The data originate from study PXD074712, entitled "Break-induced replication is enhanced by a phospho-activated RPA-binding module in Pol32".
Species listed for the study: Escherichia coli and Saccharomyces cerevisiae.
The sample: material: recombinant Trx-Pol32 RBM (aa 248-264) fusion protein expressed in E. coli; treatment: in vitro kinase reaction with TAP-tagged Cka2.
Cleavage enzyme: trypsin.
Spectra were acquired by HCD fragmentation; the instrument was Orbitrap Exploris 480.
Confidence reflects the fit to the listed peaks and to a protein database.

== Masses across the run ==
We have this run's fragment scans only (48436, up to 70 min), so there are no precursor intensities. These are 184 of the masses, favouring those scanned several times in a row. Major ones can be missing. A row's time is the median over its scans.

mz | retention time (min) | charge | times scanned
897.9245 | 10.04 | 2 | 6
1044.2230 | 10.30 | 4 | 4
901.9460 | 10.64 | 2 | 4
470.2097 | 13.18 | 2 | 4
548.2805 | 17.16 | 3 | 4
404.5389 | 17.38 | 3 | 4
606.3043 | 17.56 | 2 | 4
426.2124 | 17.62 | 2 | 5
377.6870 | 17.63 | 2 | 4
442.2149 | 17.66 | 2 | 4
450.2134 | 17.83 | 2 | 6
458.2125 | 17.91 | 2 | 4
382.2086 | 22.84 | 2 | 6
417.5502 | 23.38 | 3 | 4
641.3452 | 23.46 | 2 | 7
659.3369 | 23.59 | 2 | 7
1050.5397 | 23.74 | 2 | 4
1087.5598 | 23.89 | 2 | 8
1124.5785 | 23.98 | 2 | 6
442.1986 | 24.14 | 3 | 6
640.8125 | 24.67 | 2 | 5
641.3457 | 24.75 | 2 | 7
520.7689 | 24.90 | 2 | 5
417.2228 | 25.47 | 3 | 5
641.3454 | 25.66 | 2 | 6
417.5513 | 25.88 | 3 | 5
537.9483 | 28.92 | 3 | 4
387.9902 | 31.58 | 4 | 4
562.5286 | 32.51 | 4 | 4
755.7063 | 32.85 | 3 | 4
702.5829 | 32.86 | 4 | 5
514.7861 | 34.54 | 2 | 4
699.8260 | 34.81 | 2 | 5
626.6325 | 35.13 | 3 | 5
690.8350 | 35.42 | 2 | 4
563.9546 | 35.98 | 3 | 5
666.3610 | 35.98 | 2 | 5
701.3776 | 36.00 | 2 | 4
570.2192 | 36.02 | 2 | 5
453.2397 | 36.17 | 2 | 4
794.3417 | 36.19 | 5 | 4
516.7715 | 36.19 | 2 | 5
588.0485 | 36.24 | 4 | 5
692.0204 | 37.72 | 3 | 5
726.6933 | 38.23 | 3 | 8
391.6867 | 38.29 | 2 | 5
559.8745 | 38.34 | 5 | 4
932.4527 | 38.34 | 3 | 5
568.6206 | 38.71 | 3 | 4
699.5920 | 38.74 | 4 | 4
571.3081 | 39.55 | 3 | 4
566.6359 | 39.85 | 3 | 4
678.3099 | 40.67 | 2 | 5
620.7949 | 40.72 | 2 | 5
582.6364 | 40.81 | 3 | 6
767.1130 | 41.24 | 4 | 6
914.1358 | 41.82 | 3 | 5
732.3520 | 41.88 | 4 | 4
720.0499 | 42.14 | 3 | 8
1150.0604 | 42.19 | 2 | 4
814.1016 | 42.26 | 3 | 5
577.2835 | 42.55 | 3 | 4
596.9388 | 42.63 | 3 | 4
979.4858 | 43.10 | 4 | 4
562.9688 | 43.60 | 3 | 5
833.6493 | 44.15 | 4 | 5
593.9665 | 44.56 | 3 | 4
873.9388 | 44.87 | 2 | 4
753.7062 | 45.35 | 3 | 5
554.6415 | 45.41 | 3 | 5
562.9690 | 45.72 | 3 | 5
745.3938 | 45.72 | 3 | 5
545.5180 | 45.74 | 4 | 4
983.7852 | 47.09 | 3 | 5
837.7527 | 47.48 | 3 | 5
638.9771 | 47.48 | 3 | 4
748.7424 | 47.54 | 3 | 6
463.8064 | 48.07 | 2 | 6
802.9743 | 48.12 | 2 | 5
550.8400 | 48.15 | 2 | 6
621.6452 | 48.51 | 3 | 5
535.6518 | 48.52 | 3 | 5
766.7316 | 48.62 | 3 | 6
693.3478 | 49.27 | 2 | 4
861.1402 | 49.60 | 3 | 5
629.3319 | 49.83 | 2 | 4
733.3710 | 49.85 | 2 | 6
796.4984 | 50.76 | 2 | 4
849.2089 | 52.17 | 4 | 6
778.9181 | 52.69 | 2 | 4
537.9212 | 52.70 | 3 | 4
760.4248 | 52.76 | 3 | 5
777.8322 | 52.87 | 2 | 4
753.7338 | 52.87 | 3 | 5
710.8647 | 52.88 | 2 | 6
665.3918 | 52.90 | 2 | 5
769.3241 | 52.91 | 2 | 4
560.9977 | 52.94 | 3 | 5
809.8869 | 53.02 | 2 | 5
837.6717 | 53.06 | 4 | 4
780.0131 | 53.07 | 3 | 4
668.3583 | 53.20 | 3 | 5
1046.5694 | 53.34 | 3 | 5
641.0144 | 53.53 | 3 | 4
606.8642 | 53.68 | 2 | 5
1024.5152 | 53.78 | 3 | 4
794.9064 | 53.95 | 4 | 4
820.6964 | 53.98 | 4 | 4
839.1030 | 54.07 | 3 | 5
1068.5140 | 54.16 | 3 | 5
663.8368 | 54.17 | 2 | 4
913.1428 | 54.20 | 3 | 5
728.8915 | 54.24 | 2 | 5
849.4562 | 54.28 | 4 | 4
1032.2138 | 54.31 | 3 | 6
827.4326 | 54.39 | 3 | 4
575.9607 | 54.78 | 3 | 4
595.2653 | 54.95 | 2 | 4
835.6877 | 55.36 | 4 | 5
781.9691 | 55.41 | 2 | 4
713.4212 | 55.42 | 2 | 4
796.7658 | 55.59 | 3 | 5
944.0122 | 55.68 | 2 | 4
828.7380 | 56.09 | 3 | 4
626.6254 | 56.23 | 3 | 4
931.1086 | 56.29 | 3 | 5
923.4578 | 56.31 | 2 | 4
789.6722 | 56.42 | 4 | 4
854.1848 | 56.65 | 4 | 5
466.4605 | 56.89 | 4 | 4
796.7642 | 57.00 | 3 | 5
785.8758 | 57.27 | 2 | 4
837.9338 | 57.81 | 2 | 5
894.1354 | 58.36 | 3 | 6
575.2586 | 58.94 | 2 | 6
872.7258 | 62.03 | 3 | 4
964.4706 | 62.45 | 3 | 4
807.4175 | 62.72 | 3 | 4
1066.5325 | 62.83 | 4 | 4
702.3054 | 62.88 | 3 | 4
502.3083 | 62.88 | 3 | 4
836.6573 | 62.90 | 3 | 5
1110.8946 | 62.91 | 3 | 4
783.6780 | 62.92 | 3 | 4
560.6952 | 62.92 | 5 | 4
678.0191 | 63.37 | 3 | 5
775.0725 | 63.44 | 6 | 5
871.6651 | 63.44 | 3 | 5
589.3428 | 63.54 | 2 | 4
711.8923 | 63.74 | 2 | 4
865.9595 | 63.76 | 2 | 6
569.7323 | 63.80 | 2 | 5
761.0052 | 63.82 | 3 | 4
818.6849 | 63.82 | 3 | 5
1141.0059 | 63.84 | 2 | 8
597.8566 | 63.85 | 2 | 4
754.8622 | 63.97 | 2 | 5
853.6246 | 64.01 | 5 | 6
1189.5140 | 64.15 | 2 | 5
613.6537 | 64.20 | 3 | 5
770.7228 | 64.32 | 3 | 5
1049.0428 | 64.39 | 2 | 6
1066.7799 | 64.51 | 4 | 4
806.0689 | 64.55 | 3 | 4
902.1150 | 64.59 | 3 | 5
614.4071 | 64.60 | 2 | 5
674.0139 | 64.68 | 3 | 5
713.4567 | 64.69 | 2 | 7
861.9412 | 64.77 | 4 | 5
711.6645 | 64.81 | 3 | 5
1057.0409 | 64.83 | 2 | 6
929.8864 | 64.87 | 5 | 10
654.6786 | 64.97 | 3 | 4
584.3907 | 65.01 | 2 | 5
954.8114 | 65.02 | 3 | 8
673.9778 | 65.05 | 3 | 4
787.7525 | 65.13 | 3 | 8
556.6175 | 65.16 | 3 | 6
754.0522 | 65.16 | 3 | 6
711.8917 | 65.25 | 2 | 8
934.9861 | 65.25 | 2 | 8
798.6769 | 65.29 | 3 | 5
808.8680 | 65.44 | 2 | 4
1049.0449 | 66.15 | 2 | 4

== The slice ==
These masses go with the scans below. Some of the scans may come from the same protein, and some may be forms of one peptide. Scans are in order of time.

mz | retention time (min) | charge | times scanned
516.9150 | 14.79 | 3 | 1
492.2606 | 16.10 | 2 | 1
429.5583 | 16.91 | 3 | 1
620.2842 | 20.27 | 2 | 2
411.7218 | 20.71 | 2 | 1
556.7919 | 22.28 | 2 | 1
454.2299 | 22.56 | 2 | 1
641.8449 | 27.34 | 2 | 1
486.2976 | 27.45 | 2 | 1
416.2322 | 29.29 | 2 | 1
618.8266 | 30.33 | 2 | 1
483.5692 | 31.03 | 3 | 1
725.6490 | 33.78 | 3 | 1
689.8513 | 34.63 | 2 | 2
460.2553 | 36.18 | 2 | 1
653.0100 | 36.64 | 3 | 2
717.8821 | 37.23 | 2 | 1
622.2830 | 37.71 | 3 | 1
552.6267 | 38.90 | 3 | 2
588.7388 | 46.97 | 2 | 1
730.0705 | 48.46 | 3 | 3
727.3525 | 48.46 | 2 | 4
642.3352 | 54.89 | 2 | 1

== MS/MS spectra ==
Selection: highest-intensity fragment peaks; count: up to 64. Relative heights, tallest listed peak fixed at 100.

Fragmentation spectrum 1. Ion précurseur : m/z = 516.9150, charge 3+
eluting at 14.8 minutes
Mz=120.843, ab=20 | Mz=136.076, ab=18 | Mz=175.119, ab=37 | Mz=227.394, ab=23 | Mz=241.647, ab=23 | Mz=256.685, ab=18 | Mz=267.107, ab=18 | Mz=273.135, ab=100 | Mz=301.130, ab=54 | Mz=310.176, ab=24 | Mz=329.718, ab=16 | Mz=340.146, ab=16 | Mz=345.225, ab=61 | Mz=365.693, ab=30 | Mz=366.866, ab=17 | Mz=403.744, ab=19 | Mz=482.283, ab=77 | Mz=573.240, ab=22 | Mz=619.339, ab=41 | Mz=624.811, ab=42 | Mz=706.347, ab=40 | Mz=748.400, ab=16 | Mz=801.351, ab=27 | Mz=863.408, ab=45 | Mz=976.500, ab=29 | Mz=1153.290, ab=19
Sequence: HYGSQIDEHHAVR
Confidence: firm, 99%
Lower-ranked matches: none
Source protein: Aminomethyltransferase (gcvT, P27248)
Ion assignments: 136.076 is imm Y | 175.119 is y1 | 241.647 is y4 2+ | 267.107 is internal EH | 273.135 is a2 | 301.130 is b2 | 310.176 is y5 2+ | 340.146 is b3-H2O | 345.225 is y3 | 365.693 is y6-H2O 2+ | 482.283 is y4 | 573.240 is b5 | 619.339 is y5 | 624.811 is y11 2+ | 706.347 is y12 2+ | 801.351 is b7 | 863.408 is y7 | 976.500 is y8

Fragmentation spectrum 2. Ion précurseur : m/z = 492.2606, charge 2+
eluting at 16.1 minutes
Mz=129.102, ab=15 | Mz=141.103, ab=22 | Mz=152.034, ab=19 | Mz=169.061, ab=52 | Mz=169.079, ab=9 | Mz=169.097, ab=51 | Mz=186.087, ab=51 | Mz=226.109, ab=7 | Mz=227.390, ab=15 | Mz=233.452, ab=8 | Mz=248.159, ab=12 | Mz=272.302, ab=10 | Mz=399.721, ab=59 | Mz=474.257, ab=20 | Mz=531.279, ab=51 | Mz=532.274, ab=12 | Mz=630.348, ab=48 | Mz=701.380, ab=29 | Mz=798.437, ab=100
Sequence: GQPAVGPETK
Confidence: firm, 99%
Lower-ranked matches: none
Source protein: Ferrienterobactin receptor (fepA, P05825)
Ion assignments: 129.102 is y1-H2O | 141.103 is internal PA-CO | 169.061 is b2-NH3 | 169.097 is internal PA | 186.087 is b2 | 248.159 is y2 | 399.721 is y8 2+ | 474.257 is y4 | 531.279 is y5 | 630.348 is y6 | 701.380 is y7 | 798.437 is y8

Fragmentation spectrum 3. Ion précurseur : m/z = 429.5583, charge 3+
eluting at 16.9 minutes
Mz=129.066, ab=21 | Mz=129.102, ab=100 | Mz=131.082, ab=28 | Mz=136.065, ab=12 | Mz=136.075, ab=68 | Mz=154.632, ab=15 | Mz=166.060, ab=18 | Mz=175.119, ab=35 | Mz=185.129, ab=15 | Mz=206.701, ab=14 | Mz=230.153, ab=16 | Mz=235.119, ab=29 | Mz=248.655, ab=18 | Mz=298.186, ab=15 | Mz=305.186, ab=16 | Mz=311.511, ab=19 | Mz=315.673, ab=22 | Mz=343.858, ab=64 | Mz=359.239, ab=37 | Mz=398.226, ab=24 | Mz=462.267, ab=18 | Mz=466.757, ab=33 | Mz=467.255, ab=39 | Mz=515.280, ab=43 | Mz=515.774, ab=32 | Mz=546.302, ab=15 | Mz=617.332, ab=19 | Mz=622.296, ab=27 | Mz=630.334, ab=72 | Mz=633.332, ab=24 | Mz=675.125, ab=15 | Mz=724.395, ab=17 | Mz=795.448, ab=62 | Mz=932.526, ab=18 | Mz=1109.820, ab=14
Sequence: AGEPHAEVHALR
Confidence: firm, 99%
Lower-ranked matches: none
Source protein: Riboflavin biosynthesis protein RibD (ribD, P25539)
Ion assignments: 129.066 is b2 | 175.119 is y1 | 248.655 is y4 2+ | 298.186 is y5 2+ | 343.858 is y9 3+ | 359.239 is y3 | 398.226 is y7 2+ | 466.757 is y8 2+ | 467.255 is y8 2+ iso1 | 515.280 is y9 2+ | 795.448 is y7

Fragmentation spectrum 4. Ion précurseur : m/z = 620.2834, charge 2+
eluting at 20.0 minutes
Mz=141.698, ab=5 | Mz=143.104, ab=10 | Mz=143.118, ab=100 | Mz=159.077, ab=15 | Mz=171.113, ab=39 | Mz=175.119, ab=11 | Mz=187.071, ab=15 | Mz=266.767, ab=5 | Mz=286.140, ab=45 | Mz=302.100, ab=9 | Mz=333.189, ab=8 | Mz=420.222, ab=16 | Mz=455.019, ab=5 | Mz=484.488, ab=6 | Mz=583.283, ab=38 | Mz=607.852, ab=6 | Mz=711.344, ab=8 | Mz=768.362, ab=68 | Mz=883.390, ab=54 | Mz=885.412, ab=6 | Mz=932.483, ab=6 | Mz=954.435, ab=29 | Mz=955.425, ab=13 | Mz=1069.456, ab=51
Sequence: GLDADGQYSSAR
Confidence: firm, 99%
Lower-ranked matches: none
Source protein: D-alanyl-D-alanine carboxypeptidase DacA (dacA, P0AEB4)
Ion assignments: 143.118 is a2 | 159.077 is internal SA | 171.113 is b2 | 175.119 is y1 | 187.071 is internal DA | 286.140 is b3 | 302.100 is internal DAD | 333.189 is y3 | 420.222 is y4 | 583.283 is y5 | 711.344 is y6 | 768.362 is y7 | 883.390 is y8 | 954.435 is y9 | 1069.456 is y10

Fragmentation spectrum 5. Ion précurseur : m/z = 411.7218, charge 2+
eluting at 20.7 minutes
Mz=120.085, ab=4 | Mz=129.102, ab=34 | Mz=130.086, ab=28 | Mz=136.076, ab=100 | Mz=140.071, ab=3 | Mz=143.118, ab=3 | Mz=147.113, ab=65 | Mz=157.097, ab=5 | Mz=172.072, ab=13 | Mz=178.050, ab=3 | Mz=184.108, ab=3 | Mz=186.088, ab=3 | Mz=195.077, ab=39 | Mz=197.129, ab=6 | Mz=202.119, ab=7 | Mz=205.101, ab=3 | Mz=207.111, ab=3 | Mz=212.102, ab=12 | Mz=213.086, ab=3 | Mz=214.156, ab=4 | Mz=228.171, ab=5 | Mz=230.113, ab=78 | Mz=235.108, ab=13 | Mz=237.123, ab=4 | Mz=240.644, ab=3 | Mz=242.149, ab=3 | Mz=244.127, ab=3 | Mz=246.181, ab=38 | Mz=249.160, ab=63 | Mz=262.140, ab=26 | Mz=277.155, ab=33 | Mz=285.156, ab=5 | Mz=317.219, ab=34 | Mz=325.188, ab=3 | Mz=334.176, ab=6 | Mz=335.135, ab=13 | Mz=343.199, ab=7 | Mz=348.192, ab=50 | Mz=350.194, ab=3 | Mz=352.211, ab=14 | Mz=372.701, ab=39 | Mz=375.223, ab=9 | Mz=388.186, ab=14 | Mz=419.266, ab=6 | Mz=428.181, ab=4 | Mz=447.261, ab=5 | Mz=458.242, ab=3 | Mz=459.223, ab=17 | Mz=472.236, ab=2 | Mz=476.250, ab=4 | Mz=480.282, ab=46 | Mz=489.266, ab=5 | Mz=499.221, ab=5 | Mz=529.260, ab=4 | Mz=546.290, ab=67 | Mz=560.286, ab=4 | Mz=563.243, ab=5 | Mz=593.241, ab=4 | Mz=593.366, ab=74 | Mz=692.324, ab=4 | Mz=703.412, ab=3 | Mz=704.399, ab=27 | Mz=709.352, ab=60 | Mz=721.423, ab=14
Sequence: LYGNLDK
Confidence: firm, 99%
Lower-ranked matches: none
Source protein: Ferrienterobactin receptor (fepA, P05825)
Ion assignments: 129.102 is y1-H2O | 130.086 is y1-NH3 | 136.076 is imm Y | 147.113 is y1 | 172.072 is internal GN | 244.127 is y2-H2O | 249.160 is a2 | 262.140 is y2 | 277.155 is b2 | 285.156 is internal GNL | 334.176 is b3 | 335.135 is internal YGN | 375.223 is y3 | 472.236 is y4-NH3 | 489.266 is y4 | 529.260 is y5-NH3 | 546.290 is y5 | 692.324 is y6-NH3 | 709.352 is y6
Apparently also in the isolation window: TQIYAVK, charge 2, m/z 411.74; its peaks: 230.113 is b2 | 246.181 is y2 | 317.219 is y3 | 343.199 is b3 | 480.282 is y4 | 593.366 is y5 | 721.423 is y6

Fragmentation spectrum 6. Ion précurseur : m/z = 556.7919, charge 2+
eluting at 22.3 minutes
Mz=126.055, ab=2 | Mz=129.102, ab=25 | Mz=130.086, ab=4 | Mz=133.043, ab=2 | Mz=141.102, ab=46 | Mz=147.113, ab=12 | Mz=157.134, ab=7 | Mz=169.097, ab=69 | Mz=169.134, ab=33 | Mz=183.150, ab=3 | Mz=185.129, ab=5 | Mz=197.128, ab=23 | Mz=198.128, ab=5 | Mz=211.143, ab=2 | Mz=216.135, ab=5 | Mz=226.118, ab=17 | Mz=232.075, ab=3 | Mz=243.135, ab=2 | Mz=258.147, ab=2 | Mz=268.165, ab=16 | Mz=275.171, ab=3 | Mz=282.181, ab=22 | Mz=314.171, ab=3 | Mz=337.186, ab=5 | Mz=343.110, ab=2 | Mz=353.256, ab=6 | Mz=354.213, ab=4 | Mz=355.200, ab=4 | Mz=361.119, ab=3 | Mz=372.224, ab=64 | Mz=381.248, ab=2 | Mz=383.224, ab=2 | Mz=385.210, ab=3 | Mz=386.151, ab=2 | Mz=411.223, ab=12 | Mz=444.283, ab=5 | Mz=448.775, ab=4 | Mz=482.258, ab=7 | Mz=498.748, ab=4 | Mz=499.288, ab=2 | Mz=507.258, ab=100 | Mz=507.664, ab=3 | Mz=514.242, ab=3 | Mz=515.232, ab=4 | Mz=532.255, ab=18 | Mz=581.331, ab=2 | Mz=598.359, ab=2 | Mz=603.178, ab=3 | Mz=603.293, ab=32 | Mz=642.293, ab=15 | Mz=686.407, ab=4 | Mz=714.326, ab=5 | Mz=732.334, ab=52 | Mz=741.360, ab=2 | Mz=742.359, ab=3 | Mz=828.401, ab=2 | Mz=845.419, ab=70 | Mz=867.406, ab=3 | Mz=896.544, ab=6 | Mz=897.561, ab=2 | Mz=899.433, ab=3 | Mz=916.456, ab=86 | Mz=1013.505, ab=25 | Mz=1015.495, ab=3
Sequence: VPALEAC(cam)PQK
Confidence: firm, 99%
Lower-ranked matches: none
Source protein: Small ribosomal subunit protein uS12 (rpsL, P0A7S5)
Ion assignments: 129.102 is y1-H2O | 130.086 is y1-NH3 | 133.043 is imm C(cam) | 141.102 is internal PA-CO | 147.113 is y1 | 157.134 is internal AL-CO | 169.097 is internal PA | 169.134 is a2 | 185.129 is internal AL | 197.128 is b2 | 226.118 is internal PQ | 232.075 is internal AC(cam) | 243.135 is internal LE | 258.147 is y2-NH3 | 268.165 is b3 | 275.171 is y2 | 282.181 is internal PAL | 314.171 is internal ALE | 353.256 is a4 | 354.213 is y3-H2O | 355.200 is y3-NH3 | 361.119 is internal EAC(cam) | 372.224 is y3 | 381.248 is b4 | 385.210 is internal ALEA | 386.151 is internal C(cam)PQ | 411.223 is internal PALE | 482.258 is internal PALEA | 498.748 is y9-NH3 2+ | 507.258 is y9 2+ | 514.242 is y4-H2O | 515.232 is y4-NH3 | 532.255 is y4 | 581.331 is b6 | 603.293 is y5 | 642.293 is internal PALEAC(cam) | 714.326 is y6-H2O | 732.334 is y6 | 741.360 is b7 | 845.419 is y7 | 899.433 is y8-NH3 | 916.456 is y8 | 1013.505 is y9

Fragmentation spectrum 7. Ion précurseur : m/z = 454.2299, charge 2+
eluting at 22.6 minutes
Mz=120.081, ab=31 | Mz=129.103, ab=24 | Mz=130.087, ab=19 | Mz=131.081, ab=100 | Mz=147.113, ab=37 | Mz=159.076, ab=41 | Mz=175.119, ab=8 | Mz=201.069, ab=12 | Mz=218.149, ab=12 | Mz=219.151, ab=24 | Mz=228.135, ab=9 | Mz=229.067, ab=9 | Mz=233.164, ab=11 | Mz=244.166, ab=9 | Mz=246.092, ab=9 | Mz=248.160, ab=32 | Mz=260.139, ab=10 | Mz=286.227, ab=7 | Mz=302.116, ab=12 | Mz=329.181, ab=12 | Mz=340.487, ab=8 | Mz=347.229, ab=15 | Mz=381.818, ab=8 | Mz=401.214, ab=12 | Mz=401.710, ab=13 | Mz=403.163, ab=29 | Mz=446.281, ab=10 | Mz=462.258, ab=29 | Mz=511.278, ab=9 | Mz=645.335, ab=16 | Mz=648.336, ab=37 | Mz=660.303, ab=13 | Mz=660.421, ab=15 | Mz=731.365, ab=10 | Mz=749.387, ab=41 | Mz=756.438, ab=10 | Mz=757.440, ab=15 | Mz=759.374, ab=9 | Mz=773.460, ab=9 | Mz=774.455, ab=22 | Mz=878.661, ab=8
Sequence: SATWDVTK
Confidence: firm, 99%
Lower-ranked matches: none
Source protein: Ferrienterobactin receptor (fepA, P05825)
Ion assignments: 129.103 is y1-H2O | 130.087 is y1-NH3 | 131.081 is a2 | 147.113 is y1 | 159.076 is b2 | 248.160 is y2 | 302.116 is internal WD | 347.229 is y3 | 401.710 is y7-H2O 2+ | 403.163 is internal TWD | 462.258 is y4 | 648.336 is y5 | 660.303 is b6 | 731.365 is y6-H2O | 749.387 is y6

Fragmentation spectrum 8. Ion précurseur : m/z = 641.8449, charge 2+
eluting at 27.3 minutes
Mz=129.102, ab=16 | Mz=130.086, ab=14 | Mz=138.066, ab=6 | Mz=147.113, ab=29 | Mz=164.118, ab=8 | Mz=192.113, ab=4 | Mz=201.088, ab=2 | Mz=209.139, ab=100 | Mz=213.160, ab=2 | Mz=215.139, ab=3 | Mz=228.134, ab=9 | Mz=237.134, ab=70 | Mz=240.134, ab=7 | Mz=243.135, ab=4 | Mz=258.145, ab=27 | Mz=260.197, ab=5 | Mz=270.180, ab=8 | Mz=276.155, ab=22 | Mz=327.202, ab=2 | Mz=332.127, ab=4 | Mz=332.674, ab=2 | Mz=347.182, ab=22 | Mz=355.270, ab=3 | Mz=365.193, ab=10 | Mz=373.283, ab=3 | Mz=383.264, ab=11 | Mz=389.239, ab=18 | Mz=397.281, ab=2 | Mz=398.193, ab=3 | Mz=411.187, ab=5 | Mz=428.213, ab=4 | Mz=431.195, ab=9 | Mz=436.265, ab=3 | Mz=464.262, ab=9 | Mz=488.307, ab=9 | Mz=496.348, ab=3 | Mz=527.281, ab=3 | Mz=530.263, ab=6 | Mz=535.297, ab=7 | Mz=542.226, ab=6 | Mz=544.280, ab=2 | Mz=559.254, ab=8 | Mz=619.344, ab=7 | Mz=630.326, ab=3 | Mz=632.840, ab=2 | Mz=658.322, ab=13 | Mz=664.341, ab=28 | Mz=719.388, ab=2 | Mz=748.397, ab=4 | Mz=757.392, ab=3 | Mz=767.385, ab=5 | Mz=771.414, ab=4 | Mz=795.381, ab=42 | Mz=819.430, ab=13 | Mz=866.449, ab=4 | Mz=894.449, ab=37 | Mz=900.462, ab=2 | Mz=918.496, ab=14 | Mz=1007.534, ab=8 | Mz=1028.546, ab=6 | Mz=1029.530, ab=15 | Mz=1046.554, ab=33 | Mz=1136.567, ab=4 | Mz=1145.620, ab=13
Sequence: HVQVAEMVIEK
Confidence: firm, 99%
Lower-ranked matches: none
Source protein: Transcription termination factor Rho (rho, P0AG32)
Ion assignments: 129.102 is y1-H2O | 130.086 is y1-NH3 | 147.113 is y1 | 201.088 is internal AE | 209.139 is a2 | 213.160 is internal VI | 215.139 is internal IE-CO | 228.134 is internal VQ | 237.134 is b2 | 243.135 is internal IE | 258.145 is y2-H2O | 276.155 is y2 | 327.202 is internal VQV | 332.127 is internal AEM | 332.674 is b6 2+ | 347.182 is b3-H2O | 365.193 is b3 | 389.239 is y3 | 398.193 is b7 2+ | 428.213 is internal QVAE | 431.195 is internal VAEM | 436.265 is a4 | 464.262 is b4 | 488.307 is y4 | 535.297 is b5 | 619.344 is y5 | 632.840 is parent-H2O 2+ | 664.341 is b6 | 748.397 is y6 | 767.385 is a7 | 795.381 is b7 | 819.430 is y7 | 866.449 is a8 | 894.449 is b8 | 918.496 is y8 | 1007.534 is b9 | 1028.546 is y9-H2O | 1029.530 is y9-NH3 | 1046.554 is y9 | 1136.567 is b10 | 1145.620 is y10

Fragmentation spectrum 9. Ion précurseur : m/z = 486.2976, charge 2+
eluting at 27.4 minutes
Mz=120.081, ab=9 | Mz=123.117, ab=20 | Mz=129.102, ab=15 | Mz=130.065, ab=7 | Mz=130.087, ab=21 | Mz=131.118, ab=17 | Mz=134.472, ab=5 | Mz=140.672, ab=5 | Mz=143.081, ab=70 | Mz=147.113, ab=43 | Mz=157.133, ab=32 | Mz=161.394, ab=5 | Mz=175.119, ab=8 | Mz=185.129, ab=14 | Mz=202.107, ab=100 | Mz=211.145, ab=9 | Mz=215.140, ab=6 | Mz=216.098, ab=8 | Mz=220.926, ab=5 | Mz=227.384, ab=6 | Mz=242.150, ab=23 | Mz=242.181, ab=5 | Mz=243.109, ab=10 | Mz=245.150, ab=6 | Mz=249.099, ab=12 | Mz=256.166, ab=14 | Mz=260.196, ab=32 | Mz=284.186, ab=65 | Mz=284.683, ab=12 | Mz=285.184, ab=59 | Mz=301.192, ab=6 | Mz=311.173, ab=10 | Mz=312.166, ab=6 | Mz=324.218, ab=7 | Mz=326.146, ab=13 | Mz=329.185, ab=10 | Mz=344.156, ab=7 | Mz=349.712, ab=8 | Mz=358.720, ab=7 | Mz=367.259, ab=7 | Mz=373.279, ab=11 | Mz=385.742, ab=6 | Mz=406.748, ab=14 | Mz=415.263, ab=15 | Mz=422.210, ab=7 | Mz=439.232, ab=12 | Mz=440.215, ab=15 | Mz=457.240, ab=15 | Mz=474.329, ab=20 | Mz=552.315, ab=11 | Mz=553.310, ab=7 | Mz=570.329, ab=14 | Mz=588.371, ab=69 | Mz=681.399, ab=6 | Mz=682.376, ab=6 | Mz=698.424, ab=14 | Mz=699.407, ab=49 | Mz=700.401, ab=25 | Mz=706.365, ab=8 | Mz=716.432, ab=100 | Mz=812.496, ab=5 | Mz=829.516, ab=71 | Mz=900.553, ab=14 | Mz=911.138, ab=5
Sequence: AALQNTILK
Confidence: firm, 99%
Lower-ranked matches: none
Source protein: NADH-quinone oxidoreductase subunit C/D (nuoC, P33599)
Ion assignments: 129.102 is y1-H2O | 130.087 is y1-NH3 | 143.081 is b2 | 147.113 is y1 | 157.133 is internal AL-CO | 185.129 is internal AL | 215.140 is internal TI | 216.098 is internal NT | 242.150 is internal LQ | 243.109 is internal QN | 256.166 is b3 | 260.196 is y2 | 311.173 is internal NTI-H2O | 326.146 is internal QNT-H2O | 329.185 is internal NTI | 344.156 is internal QNT | 349.712 is y6-H2O 2+ | 358.720 is y6 2+ | 373.279 is y3 | 406.748 is y7-NH3 2+ | 415.263 is y7 2+ | 457.240 is internal LQNT | 474.329 is y4 | 588.371 is y5 | 698.424 is y6-H2O | 699.407 is y6-NH3 | 716.432 is y6 | 812.496 is y7-NH3 | 829.516 is y7 | 900.553 is y8

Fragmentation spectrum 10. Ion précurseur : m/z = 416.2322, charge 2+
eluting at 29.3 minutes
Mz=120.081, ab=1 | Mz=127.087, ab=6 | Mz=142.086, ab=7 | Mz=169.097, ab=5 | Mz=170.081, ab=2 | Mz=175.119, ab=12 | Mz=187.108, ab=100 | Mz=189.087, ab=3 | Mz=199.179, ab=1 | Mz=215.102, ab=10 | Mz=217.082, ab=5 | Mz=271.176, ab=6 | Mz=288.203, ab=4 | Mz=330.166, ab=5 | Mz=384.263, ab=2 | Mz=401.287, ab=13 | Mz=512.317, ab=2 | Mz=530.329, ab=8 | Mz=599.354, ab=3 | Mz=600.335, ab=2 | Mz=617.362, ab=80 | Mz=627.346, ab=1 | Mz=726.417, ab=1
Sequence: DVSEIIR
Confidence: firm, 99%
Lower-ranked matches: none
Source protein: a variant or close relative of Ferrienterobactin receptor (fepA, P05825)
Ion assignments: 175.119 is y1 | 187.108 is a2 | 189.087 is internal SE-CO | 215.102 is b2 | 217.082 is internal SE | 271.176 is y2-NH3 | 288.203 is y2 | 330.166 is internal SEI | 384.263 is y3-NH3 | 401.287 is y3 | 512.317 is y4-H2O | 530.329 is y4 | 599.354 is y5-H2O | 600.335 is y5-NH3 | 617.362 is y5

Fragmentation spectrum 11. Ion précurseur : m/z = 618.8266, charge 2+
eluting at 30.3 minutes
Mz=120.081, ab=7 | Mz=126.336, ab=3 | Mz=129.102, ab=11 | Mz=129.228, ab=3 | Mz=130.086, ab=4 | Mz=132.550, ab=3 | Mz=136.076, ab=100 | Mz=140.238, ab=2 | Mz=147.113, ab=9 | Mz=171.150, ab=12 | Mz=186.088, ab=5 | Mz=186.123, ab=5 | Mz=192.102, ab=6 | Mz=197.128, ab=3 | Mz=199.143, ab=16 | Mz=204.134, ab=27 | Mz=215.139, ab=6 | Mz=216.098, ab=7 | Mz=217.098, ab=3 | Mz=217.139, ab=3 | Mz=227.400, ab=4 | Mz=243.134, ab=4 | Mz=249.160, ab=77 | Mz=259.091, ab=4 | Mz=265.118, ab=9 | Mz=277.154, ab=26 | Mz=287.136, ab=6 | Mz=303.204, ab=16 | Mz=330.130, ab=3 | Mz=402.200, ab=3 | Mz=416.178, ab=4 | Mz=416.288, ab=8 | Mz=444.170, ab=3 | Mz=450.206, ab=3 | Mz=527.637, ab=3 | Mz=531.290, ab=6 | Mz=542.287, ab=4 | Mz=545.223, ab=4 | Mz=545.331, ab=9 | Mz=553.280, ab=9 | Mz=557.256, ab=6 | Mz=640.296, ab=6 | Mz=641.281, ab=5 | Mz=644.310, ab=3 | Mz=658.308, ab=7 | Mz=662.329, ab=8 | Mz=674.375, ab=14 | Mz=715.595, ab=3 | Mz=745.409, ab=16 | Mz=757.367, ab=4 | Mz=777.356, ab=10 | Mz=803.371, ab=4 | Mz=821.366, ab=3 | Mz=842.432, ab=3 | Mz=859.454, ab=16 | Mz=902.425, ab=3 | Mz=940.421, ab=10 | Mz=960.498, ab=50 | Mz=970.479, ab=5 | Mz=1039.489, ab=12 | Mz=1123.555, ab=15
Sequence: IYTNAEELVGK
Confidence: firm, 99%
Lower-ranked matches: none
Source protein: Outer membrane lipoprotein RcsF (rcsF, P69411)
Ion assignments: 129.102 is y1-H2O | 130.086 is y1-NH3 | 136.076 is imm Y | 147.113 is y1 | 186.088 is internal NA | 186.123 is y2-H2O | 204.134 is y2 | 215.139 is internal EL-CO | 216.098 is internal TN | 243.134 is internal EL | 249.160 is a2 | 259.091 is internal EE | 265.118 is internal YT | 277.154 is b2 | 287.136 is internal TNA | 303.204 is y3 | 330.130 is internal AEE | 416.178 is internal TNAE | 416.288 is y4 | 444.170 is internal NAEE | 545.331 is y5 | 553.280 is y10-H2O 2+ | 674.375 is y6 | 745.409 is y7 | 821.366 is b7 | 842.432 is y8-NH3 | 859.454 is y8 | 960.498 is y9 | 1123.555 is y10

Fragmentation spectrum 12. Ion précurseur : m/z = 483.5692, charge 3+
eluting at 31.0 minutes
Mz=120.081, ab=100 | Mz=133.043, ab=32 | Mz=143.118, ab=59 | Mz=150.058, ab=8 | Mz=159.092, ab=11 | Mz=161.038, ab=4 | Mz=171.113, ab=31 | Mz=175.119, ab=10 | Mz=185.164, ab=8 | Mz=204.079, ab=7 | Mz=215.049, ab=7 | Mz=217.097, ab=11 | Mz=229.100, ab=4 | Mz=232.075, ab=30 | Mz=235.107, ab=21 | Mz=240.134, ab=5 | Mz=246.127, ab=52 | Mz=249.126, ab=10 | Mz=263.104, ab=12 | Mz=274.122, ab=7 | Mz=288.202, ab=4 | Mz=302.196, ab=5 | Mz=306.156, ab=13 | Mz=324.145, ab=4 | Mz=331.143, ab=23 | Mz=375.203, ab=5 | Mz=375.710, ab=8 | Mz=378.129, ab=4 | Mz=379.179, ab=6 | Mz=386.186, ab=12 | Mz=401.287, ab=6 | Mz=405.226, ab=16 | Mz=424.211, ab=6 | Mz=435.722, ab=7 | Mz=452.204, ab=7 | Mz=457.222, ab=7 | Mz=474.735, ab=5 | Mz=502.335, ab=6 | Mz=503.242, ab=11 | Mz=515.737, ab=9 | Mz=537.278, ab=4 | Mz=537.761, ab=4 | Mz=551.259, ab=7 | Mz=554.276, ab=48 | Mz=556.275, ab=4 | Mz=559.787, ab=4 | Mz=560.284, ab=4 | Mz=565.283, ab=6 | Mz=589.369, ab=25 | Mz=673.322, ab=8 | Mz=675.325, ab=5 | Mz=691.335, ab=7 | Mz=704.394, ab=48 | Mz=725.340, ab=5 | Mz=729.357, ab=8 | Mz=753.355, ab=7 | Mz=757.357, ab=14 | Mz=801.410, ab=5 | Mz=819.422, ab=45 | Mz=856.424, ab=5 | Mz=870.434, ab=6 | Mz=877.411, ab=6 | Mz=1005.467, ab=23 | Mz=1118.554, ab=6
Sequence: VAC(cam)IGAWHPAHVM
Confidence: firm, 99%
Lower-ranked matches: none
Source protein: Large ribosomal subunit protein uL3 (RPL3, P14126, Saccharomyces cerevisiae)
Ion assignments: 133.043 is imm C(cam) | 143.118 is a2 | 150.058 is y1 | 159.092 is imm W | 171.113 is b2 | 249.126 is y2 | 306.156 is internal HPA | 331.143 is b3 | 386.186 is y3 | 405.226 is internal PAHV | 452.204 is internal GAWH | 457.222 is y4 | 474.735 is y8 2+ | 503.242 is y9 2+ | 554.276 is y5 | 559.787 is y10 2+ | 560.284 is y10 2+ iso1 | 691.335 is y6 | 877.411 is y7 | 1005.467 is y9 | 1118.554 is y10

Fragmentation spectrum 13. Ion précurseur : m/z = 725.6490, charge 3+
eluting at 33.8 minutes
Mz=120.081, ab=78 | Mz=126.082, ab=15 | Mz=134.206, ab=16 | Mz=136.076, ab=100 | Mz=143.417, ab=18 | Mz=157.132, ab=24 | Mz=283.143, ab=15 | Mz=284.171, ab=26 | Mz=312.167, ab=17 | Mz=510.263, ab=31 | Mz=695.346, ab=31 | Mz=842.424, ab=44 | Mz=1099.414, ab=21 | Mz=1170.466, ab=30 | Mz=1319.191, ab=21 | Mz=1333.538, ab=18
Sequence: GSGEWHGSWDAYFNAPEHK
Confidence: good, 90%
Lower-ranked matches: none
Source protein: Ferrienterobactin receptor (fepA, P05825)
Ion assignments: 120.081 is imm F | 136.076 is imm Y | 284.171 is y2 | 510.263 is y4 | 695.346 is y6 | 842.424 is y7 | 1099.414 is b10 | 1170.466 is b11 | 1333.538 is b12

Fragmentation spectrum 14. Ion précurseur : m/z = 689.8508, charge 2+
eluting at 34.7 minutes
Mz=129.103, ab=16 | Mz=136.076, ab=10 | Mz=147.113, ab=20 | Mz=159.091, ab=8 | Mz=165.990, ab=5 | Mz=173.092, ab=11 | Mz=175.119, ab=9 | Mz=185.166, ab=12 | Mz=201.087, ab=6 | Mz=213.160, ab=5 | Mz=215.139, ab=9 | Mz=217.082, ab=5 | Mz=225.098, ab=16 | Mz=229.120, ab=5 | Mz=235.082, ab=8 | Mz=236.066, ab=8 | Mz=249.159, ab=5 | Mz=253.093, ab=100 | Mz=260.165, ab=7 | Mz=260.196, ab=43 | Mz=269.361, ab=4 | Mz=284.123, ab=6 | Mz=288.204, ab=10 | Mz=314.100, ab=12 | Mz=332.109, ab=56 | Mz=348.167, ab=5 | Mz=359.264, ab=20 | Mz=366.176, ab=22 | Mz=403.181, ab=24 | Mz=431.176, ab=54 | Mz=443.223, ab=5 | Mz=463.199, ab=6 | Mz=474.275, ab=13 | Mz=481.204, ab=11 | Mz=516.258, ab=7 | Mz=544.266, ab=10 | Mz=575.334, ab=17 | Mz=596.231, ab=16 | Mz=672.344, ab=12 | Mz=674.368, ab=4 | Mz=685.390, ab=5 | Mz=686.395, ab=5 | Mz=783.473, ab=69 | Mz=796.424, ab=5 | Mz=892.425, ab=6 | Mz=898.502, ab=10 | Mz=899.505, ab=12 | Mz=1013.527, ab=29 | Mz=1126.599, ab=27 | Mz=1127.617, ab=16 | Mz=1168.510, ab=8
Sequence: DHLDDPVIGELR
Confidence: firm, 99%
Lower-ranked matches: none
Source protein: NADH-quinone oxidoreductase subunit C/D (nuoC, P33599)
Ion assignments: 175.119 is y1 | 185.166 is internal VI-CO | 213.160 is internal VI | 225.098 is a2 | 229.120 is internal LD | 235.082 is b2-H2O | 253.093 is b2 | 288.204 is y2 | 348.167 is b3-H2O | 366.176 is b3 | 463.199 is b4-H2O | 481.204 is b4 | 596.231 is b5 | 783.473 is y7 | 898.502 is y8 | 1013.527 is y9

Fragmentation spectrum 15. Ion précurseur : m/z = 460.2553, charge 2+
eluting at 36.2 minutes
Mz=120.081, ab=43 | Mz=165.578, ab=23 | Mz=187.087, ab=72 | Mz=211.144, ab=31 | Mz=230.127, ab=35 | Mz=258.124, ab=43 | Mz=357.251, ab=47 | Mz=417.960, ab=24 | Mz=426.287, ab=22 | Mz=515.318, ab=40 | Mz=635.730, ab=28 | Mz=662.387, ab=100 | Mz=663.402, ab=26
Sequence: AWFSAPIK
Confidence: fair, 75%
Lower-ranked matches: none of these [speculative, 25%]
Source protein: Lipopolysaccharide heptosyltransferase 1 (waaC, P24173), if the peptide is right
Ion assignments: 120.081 is imm F | 211.144 is internal PI | 230.127 is a2 | 258.124 is b2 | 357.251 is y3 | 515.318 is y5 | 662.387 is y6

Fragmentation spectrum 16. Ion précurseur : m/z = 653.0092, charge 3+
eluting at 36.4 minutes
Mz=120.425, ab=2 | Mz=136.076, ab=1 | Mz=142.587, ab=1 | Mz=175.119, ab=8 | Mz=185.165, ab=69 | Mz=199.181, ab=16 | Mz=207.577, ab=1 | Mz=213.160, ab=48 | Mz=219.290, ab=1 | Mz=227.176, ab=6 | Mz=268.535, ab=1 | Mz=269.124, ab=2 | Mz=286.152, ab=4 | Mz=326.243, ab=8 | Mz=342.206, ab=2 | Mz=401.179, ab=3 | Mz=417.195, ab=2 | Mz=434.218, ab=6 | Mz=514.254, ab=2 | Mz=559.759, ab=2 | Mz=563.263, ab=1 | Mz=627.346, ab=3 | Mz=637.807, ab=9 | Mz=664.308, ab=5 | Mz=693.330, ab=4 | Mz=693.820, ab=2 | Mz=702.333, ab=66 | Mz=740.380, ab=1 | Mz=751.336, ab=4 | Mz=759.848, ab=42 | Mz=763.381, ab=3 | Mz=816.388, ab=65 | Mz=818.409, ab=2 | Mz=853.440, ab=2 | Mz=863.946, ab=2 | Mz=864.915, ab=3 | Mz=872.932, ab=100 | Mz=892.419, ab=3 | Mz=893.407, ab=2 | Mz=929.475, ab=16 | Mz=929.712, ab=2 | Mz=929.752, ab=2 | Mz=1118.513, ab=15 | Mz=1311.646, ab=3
Sequence: VLLIDERPEEVTEMQR
Confidence: firm, 99%
Lower-ranked matches: none
Source protein: Transcription termination factor Rho (rho, P0AG32)
Ion assignments: 175.119 is y1 | 185.165 is a2 | 199.181 is internal LL-CO | 213.160 is b2 | 227.176 is internal LL | 286.152 is y2-NH3 | 326.243 is b3 | 401.179 is internal DER | 417.195 is y3-NH3 | 434.218 is y3 | 559.759 is y9 2+ | 563.263 is y4 | 637.807 is y10 2+ | 664.308 is y5 | 693.330 is y11-H2O 2+ | 693.820 is y11-NH3 2+ | 702.333 is y11 2+ | 751.336 is y12-NH3 2+ | 759.848 is y12 2+ | 763.381 is y6 | 816.388 is y13 2+ | 872.932 is y14 2+ | 892.419 is y7 | 929.475 is y15 2+ | 1118.513 is y9

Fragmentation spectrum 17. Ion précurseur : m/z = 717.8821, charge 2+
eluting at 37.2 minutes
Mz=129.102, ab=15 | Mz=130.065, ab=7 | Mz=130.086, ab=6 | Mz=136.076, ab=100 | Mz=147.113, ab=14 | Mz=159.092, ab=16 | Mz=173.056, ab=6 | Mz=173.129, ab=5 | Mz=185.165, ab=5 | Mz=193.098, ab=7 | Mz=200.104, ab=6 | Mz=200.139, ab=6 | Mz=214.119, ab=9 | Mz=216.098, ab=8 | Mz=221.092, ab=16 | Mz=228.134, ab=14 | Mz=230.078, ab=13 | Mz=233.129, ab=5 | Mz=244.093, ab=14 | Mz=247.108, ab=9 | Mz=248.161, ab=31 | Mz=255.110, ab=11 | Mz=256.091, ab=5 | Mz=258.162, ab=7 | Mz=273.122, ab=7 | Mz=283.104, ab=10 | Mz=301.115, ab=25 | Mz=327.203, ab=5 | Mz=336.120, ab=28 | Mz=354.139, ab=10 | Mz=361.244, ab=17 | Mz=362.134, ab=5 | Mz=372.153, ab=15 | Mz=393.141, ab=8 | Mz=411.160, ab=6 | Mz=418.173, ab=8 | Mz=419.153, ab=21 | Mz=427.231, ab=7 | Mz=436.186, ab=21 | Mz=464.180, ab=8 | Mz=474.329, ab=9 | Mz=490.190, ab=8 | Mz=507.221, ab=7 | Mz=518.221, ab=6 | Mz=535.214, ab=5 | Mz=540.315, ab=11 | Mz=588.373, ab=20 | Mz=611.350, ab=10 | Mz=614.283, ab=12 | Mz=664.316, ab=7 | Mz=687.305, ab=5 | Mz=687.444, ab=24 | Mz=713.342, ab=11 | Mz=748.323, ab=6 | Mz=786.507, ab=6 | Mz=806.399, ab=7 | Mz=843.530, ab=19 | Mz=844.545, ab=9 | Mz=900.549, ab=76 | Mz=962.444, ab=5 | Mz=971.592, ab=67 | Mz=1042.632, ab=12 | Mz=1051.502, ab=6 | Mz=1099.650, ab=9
Sequence: YGN(deam)GAAGGVVNIITK
Confidence: firm, 99%
Lower-ranked matches: none
Source protein: Ferrienterobactin receptor (fepA, P05825)
Ion assignments: 129.102 is y1-H2O | 130.086 is y1-NH3 | 136.076 is imm Y | 147.113 is y1 | 173.056 is internal GN(deam) | 193.098 is a2 | 200.104 is internal GAA | 200.139 is internal NI-CO | 214.119 is internal VN | 221.092 is b2 | 228.134 is internal NI | 230.078 is internal GN(deam)G | 244.093 is internal N(deam)GA | 248.161 is y2 | 301.115 is internal GN(deam)GA | 327.203 is internal VNI | 336.120 is b3 | 361.244 is y3 | 393.141 is b4 | 436.186 is a5 | 464.180 is b5 | 474.329 is y4 | 507.221 is a6 | 535.214 is b6 | 588.373 is y5 | 687.444 is y6 | 748.323 is b9 | 786.507 is y7 | 843.530 is y8 | 900.549 is y9 | 971.592 is y10 | 1042.632 is y11 | 1099.650 is y12

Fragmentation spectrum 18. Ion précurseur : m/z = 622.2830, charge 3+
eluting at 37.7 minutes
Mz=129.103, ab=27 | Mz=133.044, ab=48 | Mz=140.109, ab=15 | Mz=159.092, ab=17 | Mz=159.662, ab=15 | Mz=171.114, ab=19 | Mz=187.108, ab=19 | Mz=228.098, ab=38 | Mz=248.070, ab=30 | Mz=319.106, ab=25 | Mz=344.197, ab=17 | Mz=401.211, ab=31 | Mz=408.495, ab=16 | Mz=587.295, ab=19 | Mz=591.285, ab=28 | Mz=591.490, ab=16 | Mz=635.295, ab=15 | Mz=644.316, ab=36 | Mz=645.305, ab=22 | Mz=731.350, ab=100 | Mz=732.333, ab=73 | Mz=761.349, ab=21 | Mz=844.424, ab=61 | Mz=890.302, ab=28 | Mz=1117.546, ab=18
Sequence: SC(cam)AAAGTEC(cam)LISGWGNT(-h2o)K
Confidence: good, 85%
Lower-ranked matches: none of these [speculative, 15%]
Source protein: Trypsin (P00761, Sus scrofa), a common contaminant
Ion assignments: 129.103 is y1-H2O | 133.044 is imm C(cam) | 159.092 is imm W | 248.070 is b2 | 319.106 is b3 | 344.197 is y3 | 401.211 is y4 | 587.295 is y5 | 644.316 is y6 | 731.350 is y7 | 844.424 is y8 | 890.302 is b9-H2O | 1117.546 is y10

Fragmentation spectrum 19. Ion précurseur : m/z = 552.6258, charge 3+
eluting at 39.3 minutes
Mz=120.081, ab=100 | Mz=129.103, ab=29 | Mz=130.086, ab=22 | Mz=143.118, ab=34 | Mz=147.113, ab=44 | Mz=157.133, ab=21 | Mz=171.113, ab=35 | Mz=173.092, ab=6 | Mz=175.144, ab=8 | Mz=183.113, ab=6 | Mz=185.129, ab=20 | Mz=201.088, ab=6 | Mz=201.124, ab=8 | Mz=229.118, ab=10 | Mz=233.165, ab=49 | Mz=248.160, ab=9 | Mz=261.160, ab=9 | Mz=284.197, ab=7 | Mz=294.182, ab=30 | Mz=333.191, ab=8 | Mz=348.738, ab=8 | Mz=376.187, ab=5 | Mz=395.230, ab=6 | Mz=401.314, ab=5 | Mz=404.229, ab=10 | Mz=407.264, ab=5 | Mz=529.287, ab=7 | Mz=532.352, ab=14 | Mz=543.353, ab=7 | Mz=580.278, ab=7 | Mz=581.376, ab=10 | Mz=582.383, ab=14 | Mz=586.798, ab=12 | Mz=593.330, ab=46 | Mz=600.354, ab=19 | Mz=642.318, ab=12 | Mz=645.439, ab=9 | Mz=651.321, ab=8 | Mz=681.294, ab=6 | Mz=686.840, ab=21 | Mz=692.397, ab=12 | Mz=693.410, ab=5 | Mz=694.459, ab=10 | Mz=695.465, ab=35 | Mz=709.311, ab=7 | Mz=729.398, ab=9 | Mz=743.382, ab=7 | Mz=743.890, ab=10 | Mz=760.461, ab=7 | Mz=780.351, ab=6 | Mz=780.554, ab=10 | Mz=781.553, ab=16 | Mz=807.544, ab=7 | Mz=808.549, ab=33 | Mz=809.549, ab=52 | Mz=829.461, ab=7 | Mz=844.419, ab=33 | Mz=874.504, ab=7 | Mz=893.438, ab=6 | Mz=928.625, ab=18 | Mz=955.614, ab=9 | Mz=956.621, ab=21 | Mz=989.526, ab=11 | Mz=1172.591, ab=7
Sequence: VALAEN(deam)DLHVPTFTK
Confidence: firm, 99%
Lower-ranked matches: none
Source protein: NADH-quinone oxidoreductase subunit C/D (nuoC, P33599)
Ion assignments: 120.081 is imm F | 129.103 is y1-H2O | 130.086 is y1-NH3 | 143.118 is a2 | 147.113 is y1 | 171.113 is b2 | 248.160 is y2 | 284.197 is b3 | 395.230 is y3 | 529.287 is y9 2+ | 586.798 is y10 2+ | 593.330 is y5 | 642.318 is y11-H2O 2+ | 651.321 is y11 2+ | 686.840 is y12 2+ | 692.397 is y6 | 743.382 is y13 2+ | 743.890 is y13 2+ iso1 | 829.461 is y7 | 1172.591 is y10

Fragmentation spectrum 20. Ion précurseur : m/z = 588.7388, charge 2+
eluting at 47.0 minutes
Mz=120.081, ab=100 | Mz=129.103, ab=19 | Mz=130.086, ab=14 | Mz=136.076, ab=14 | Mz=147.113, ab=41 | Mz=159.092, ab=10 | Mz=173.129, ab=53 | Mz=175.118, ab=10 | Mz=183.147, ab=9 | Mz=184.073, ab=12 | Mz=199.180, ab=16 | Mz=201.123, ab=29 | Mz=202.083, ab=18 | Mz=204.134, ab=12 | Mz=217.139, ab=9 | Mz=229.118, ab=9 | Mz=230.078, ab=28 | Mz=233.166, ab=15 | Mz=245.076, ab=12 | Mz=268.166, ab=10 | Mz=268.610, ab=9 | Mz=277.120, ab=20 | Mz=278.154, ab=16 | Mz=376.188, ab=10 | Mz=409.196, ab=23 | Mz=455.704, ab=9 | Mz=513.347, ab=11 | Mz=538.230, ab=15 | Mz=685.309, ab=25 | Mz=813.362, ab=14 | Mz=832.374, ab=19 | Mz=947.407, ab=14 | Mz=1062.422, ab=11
Sequence: NDDFFEMMK
Confidence: firm, 99%
Lower-ranked matches: none
Source protein: Transcription termination factor Rho (rho, P0AG32)
Ion assignments: 120.081 is imm F | 129.103 is y1-H2O | 130.086 is y1-NH3 | 147.113 is y1 | 202.083 is a2 | 230.078 is b2 | 277.120 is internal FE | 278.154 is y2 | 409.196 is y3 | 538.230 is y4 | 685.309 is y5 | 832.374 is y6 | 947.407 is y7 | 1062.422 is y8

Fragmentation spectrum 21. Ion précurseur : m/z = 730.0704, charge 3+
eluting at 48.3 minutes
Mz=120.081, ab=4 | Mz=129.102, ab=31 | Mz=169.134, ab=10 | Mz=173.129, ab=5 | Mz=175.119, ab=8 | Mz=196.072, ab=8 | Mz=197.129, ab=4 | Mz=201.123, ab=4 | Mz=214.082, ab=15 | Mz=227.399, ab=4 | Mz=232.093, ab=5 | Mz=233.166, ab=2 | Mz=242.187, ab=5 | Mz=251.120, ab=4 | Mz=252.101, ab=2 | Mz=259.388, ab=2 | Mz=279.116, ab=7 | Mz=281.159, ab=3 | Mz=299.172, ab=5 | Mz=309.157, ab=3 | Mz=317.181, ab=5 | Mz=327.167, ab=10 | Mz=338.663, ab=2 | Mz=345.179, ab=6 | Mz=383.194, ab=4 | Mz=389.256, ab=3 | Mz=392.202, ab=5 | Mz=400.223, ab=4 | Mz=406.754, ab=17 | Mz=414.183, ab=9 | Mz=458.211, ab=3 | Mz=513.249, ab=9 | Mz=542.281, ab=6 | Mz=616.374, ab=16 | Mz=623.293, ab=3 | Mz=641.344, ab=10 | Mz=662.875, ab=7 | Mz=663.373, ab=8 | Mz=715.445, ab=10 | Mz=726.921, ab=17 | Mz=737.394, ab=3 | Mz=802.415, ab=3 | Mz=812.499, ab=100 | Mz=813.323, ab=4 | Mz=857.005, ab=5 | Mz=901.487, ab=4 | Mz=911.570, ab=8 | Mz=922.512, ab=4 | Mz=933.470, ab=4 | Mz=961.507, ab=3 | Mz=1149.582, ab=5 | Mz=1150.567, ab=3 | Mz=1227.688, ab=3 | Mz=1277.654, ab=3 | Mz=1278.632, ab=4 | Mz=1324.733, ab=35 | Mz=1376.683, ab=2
Sequence: GSSLMFLKPGMQVPVSQLIR
Confidence: firm, 99%
Lower-ranked matches: none
Source protein: D-alanyl-D-alanine carboxypeptidase DacA (dacA, P0AEB4)
Ion assignments: 120.081 is imm F | 169.134 is internal VP-CO | 173.129 is internal SL-CO | 175.119 is y1 | 197.129 is internal VP | 201.123 is internal SL | 214.082 is b3-H2O | 232.093 is b3 | 242.187 is internal LK | 251.120 is internal MF-CO | 279.116 is internal MF | 317.181 is a4 | 327.167 is b4-H2O | 345.179 is b4 | 389.256 is internal FLK | 392.202 is internal LMF | 406.754 is y7 2+ | 414.183 is internal PGMQ | 458.211 is b5-H2O | 513.249 is internal PGMQV | 616.374 is y5 | 623.293 is b6 | 662.875 is y12 2+ | 663.373 is y12 2+ iso1 | 715.445 is y6 | 726.921 is y13 2+ | 737.394 is b14 2+ | 812.499 is y7 | 857.005 is y15 2+ | 911.570 is y8 | 922.512 is y16 2+ | 961.507 is b9 | 1149.582 is b11 | 1227.688 is y11 | 1277.654 is b12 | 1324.733 is y12 | 1376.683 is b13

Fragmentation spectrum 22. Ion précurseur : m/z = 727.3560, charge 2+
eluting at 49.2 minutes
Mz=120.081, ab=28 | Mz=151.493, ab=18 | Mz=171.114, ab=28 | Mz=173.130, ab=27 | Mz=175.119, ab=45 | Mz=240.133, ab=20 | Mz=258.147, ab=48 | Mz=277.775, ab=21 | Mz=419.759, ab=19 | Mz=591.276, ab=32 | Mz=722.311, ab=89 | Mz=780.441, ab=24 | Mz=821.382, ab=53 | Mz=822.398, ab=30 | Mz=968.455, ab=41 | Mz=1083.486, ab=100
Sequence: LGSIDFVMSDVDR
Confidence: firm, 99%
Lower-ranked matches: none
Source protein: NADH-quinone oxidoreductase subunit C/D (nuoC, P33599)
Ion assignments: 120.081 is imm F | 171.114 is b2 | 175.119 is y1 | 240.133 is b3-H2O | 258.147 is b3 | 591.276 is y5 | 722.311 is y6 | 821.382 is y7 | 968.455 is y8 | 1083.486 is y9

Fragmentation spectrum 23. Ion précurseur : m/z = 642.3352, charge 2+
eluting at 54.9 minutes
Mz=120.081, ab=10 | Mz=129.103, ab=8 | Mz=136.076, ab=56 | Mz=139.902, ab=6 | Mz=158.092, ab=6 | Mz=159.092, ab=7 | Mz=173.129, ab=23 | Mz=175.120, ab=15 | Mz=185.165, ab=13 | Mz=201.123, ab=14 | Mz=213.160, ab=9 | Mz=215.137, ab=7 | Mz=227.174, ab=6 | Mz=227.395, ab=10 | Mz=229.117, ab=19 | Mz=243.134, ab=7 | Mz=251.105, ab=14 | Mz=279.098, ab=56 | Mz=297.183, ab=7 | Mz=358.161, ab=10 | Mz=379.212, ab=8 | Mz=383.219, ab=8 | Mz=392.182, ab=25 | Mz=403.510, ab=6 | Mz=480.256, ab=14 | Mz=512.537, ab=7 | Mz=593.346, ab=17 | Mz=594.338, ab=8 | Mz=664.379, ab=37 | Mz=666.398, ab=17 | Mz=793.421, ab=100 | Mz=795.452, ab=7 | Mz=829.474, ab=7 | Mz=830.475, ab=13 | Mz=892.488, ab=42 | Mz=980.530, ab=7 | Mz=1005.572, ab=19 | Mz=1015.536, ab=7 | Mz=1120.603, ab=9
Sequence: YDLVEAITGFR
Confidence: firm, 99%
Lower-ranked matches: none
Source protein: NADH-quinone oxidoreductase subunit C/D (nuoC, P33599)
Ion assignments: 120.081 is imm F | 136.076 is imm Y | 158.092 is y1-NH3 | 175.120 is y1 | 185.165 is internal LV-CO | 201.123 is internal DL-CO | 213.160 is internal LV | 215.137 is internal IT | 229.117 is internal DL | 251.105 is a2 | 279.098 is b2 | 379.212 is y3 | 392.182 is b3 | 480.256 is y4 | 593.346 is y5 | 664.379 is y6 | 793.421 is y7 | 892.488 is y8 | 1005.572 is y9 | 1120.603 is y10

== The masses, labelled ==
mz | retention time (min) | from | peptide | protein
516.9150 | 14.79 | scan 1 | HYGSQIDEHHAVR | gcvT
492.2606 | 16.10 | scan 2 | GQPAVGPETK | fepA
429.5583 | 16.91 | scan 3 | AGEPHAEVHALR | ribD
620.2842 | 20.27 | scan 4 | GLDADGQYSSAR | dacA
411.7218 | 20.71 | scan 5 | LYGNLDK | fepA
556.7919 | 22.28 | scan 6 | VPALEAC(cam)PQK | rpsL
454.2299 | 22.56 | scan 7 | SATWDVTK | fepA
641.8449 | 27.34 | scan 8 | HVQVAEMVIEK | rho
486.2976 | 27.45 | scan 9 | AALQNTILK | nuoC
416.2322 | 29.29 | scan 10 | DVSEIIR | a variant or close relative of fepA
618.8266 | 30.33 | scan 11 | IYTNAEELVGK | rcsF
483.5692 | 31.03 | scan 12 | VAC(cam)IGAWHPAHVM | RPL3
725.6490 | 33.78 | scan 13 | GSGEWHGSWDAYFNAPEHK | fepA
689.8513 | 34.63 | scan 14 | DHLDDPVIGELR | nuoC
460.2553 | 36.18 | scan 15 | AWFSAPIK (uncertain) | waaC, if the peptide is right
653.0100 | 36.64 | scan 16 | VLLIDERPEEVTEMQR | rho
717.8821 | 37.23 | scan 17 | YGN(deam)GAAGGVVNIITK | fepA
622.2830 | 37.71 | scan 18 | SC(cam)AAAGTEC(cam)LISGWGNT(-h2o)K | Trypsin (P00761) of Sus scrofa, a contaminant
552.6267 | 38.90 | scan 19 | VALAEN(deam)DLHVPTFTK | nuoC
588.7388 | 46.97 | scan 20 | NDDFFEMMK | rho
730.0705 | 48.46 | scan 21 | GSSLMFLKPGMQVPVSQLIR | dacA
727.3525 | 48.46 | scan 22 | LGSIDFVMSDVDR | nuoC
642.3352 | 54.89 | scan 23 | YDLVEAITGFR | nuoC

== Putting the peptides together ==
- Scans 2, 5, 7, 10, 13 and 17: 6 peptides of Ferrienterobactin receptor (fepA, P05825) or of its close relatives.
- Scans 4 and 21: 2 peptides of D-alanyl-D-alanine carboxypeptidase DacA (dacA, P0AEB4). These scans cover residues 114-133 and 181-192 of its 403 residues.
- Scans 8, 16 and 20: 3 peptides of Transcription termination factor Rho (rho, P0AG32). These scans cover residues 206-221, 239-249 and 409-417 of its 419 residues.
- Scans 9, 14, 19, 22 and 23: 5 peptides of NADH-quinone oxidoreductase subunit C/D (nuoC, P33599). These scans cover residues 15-26, 111-125, 343-353, 393-401 and 584-596 of its 596 residues.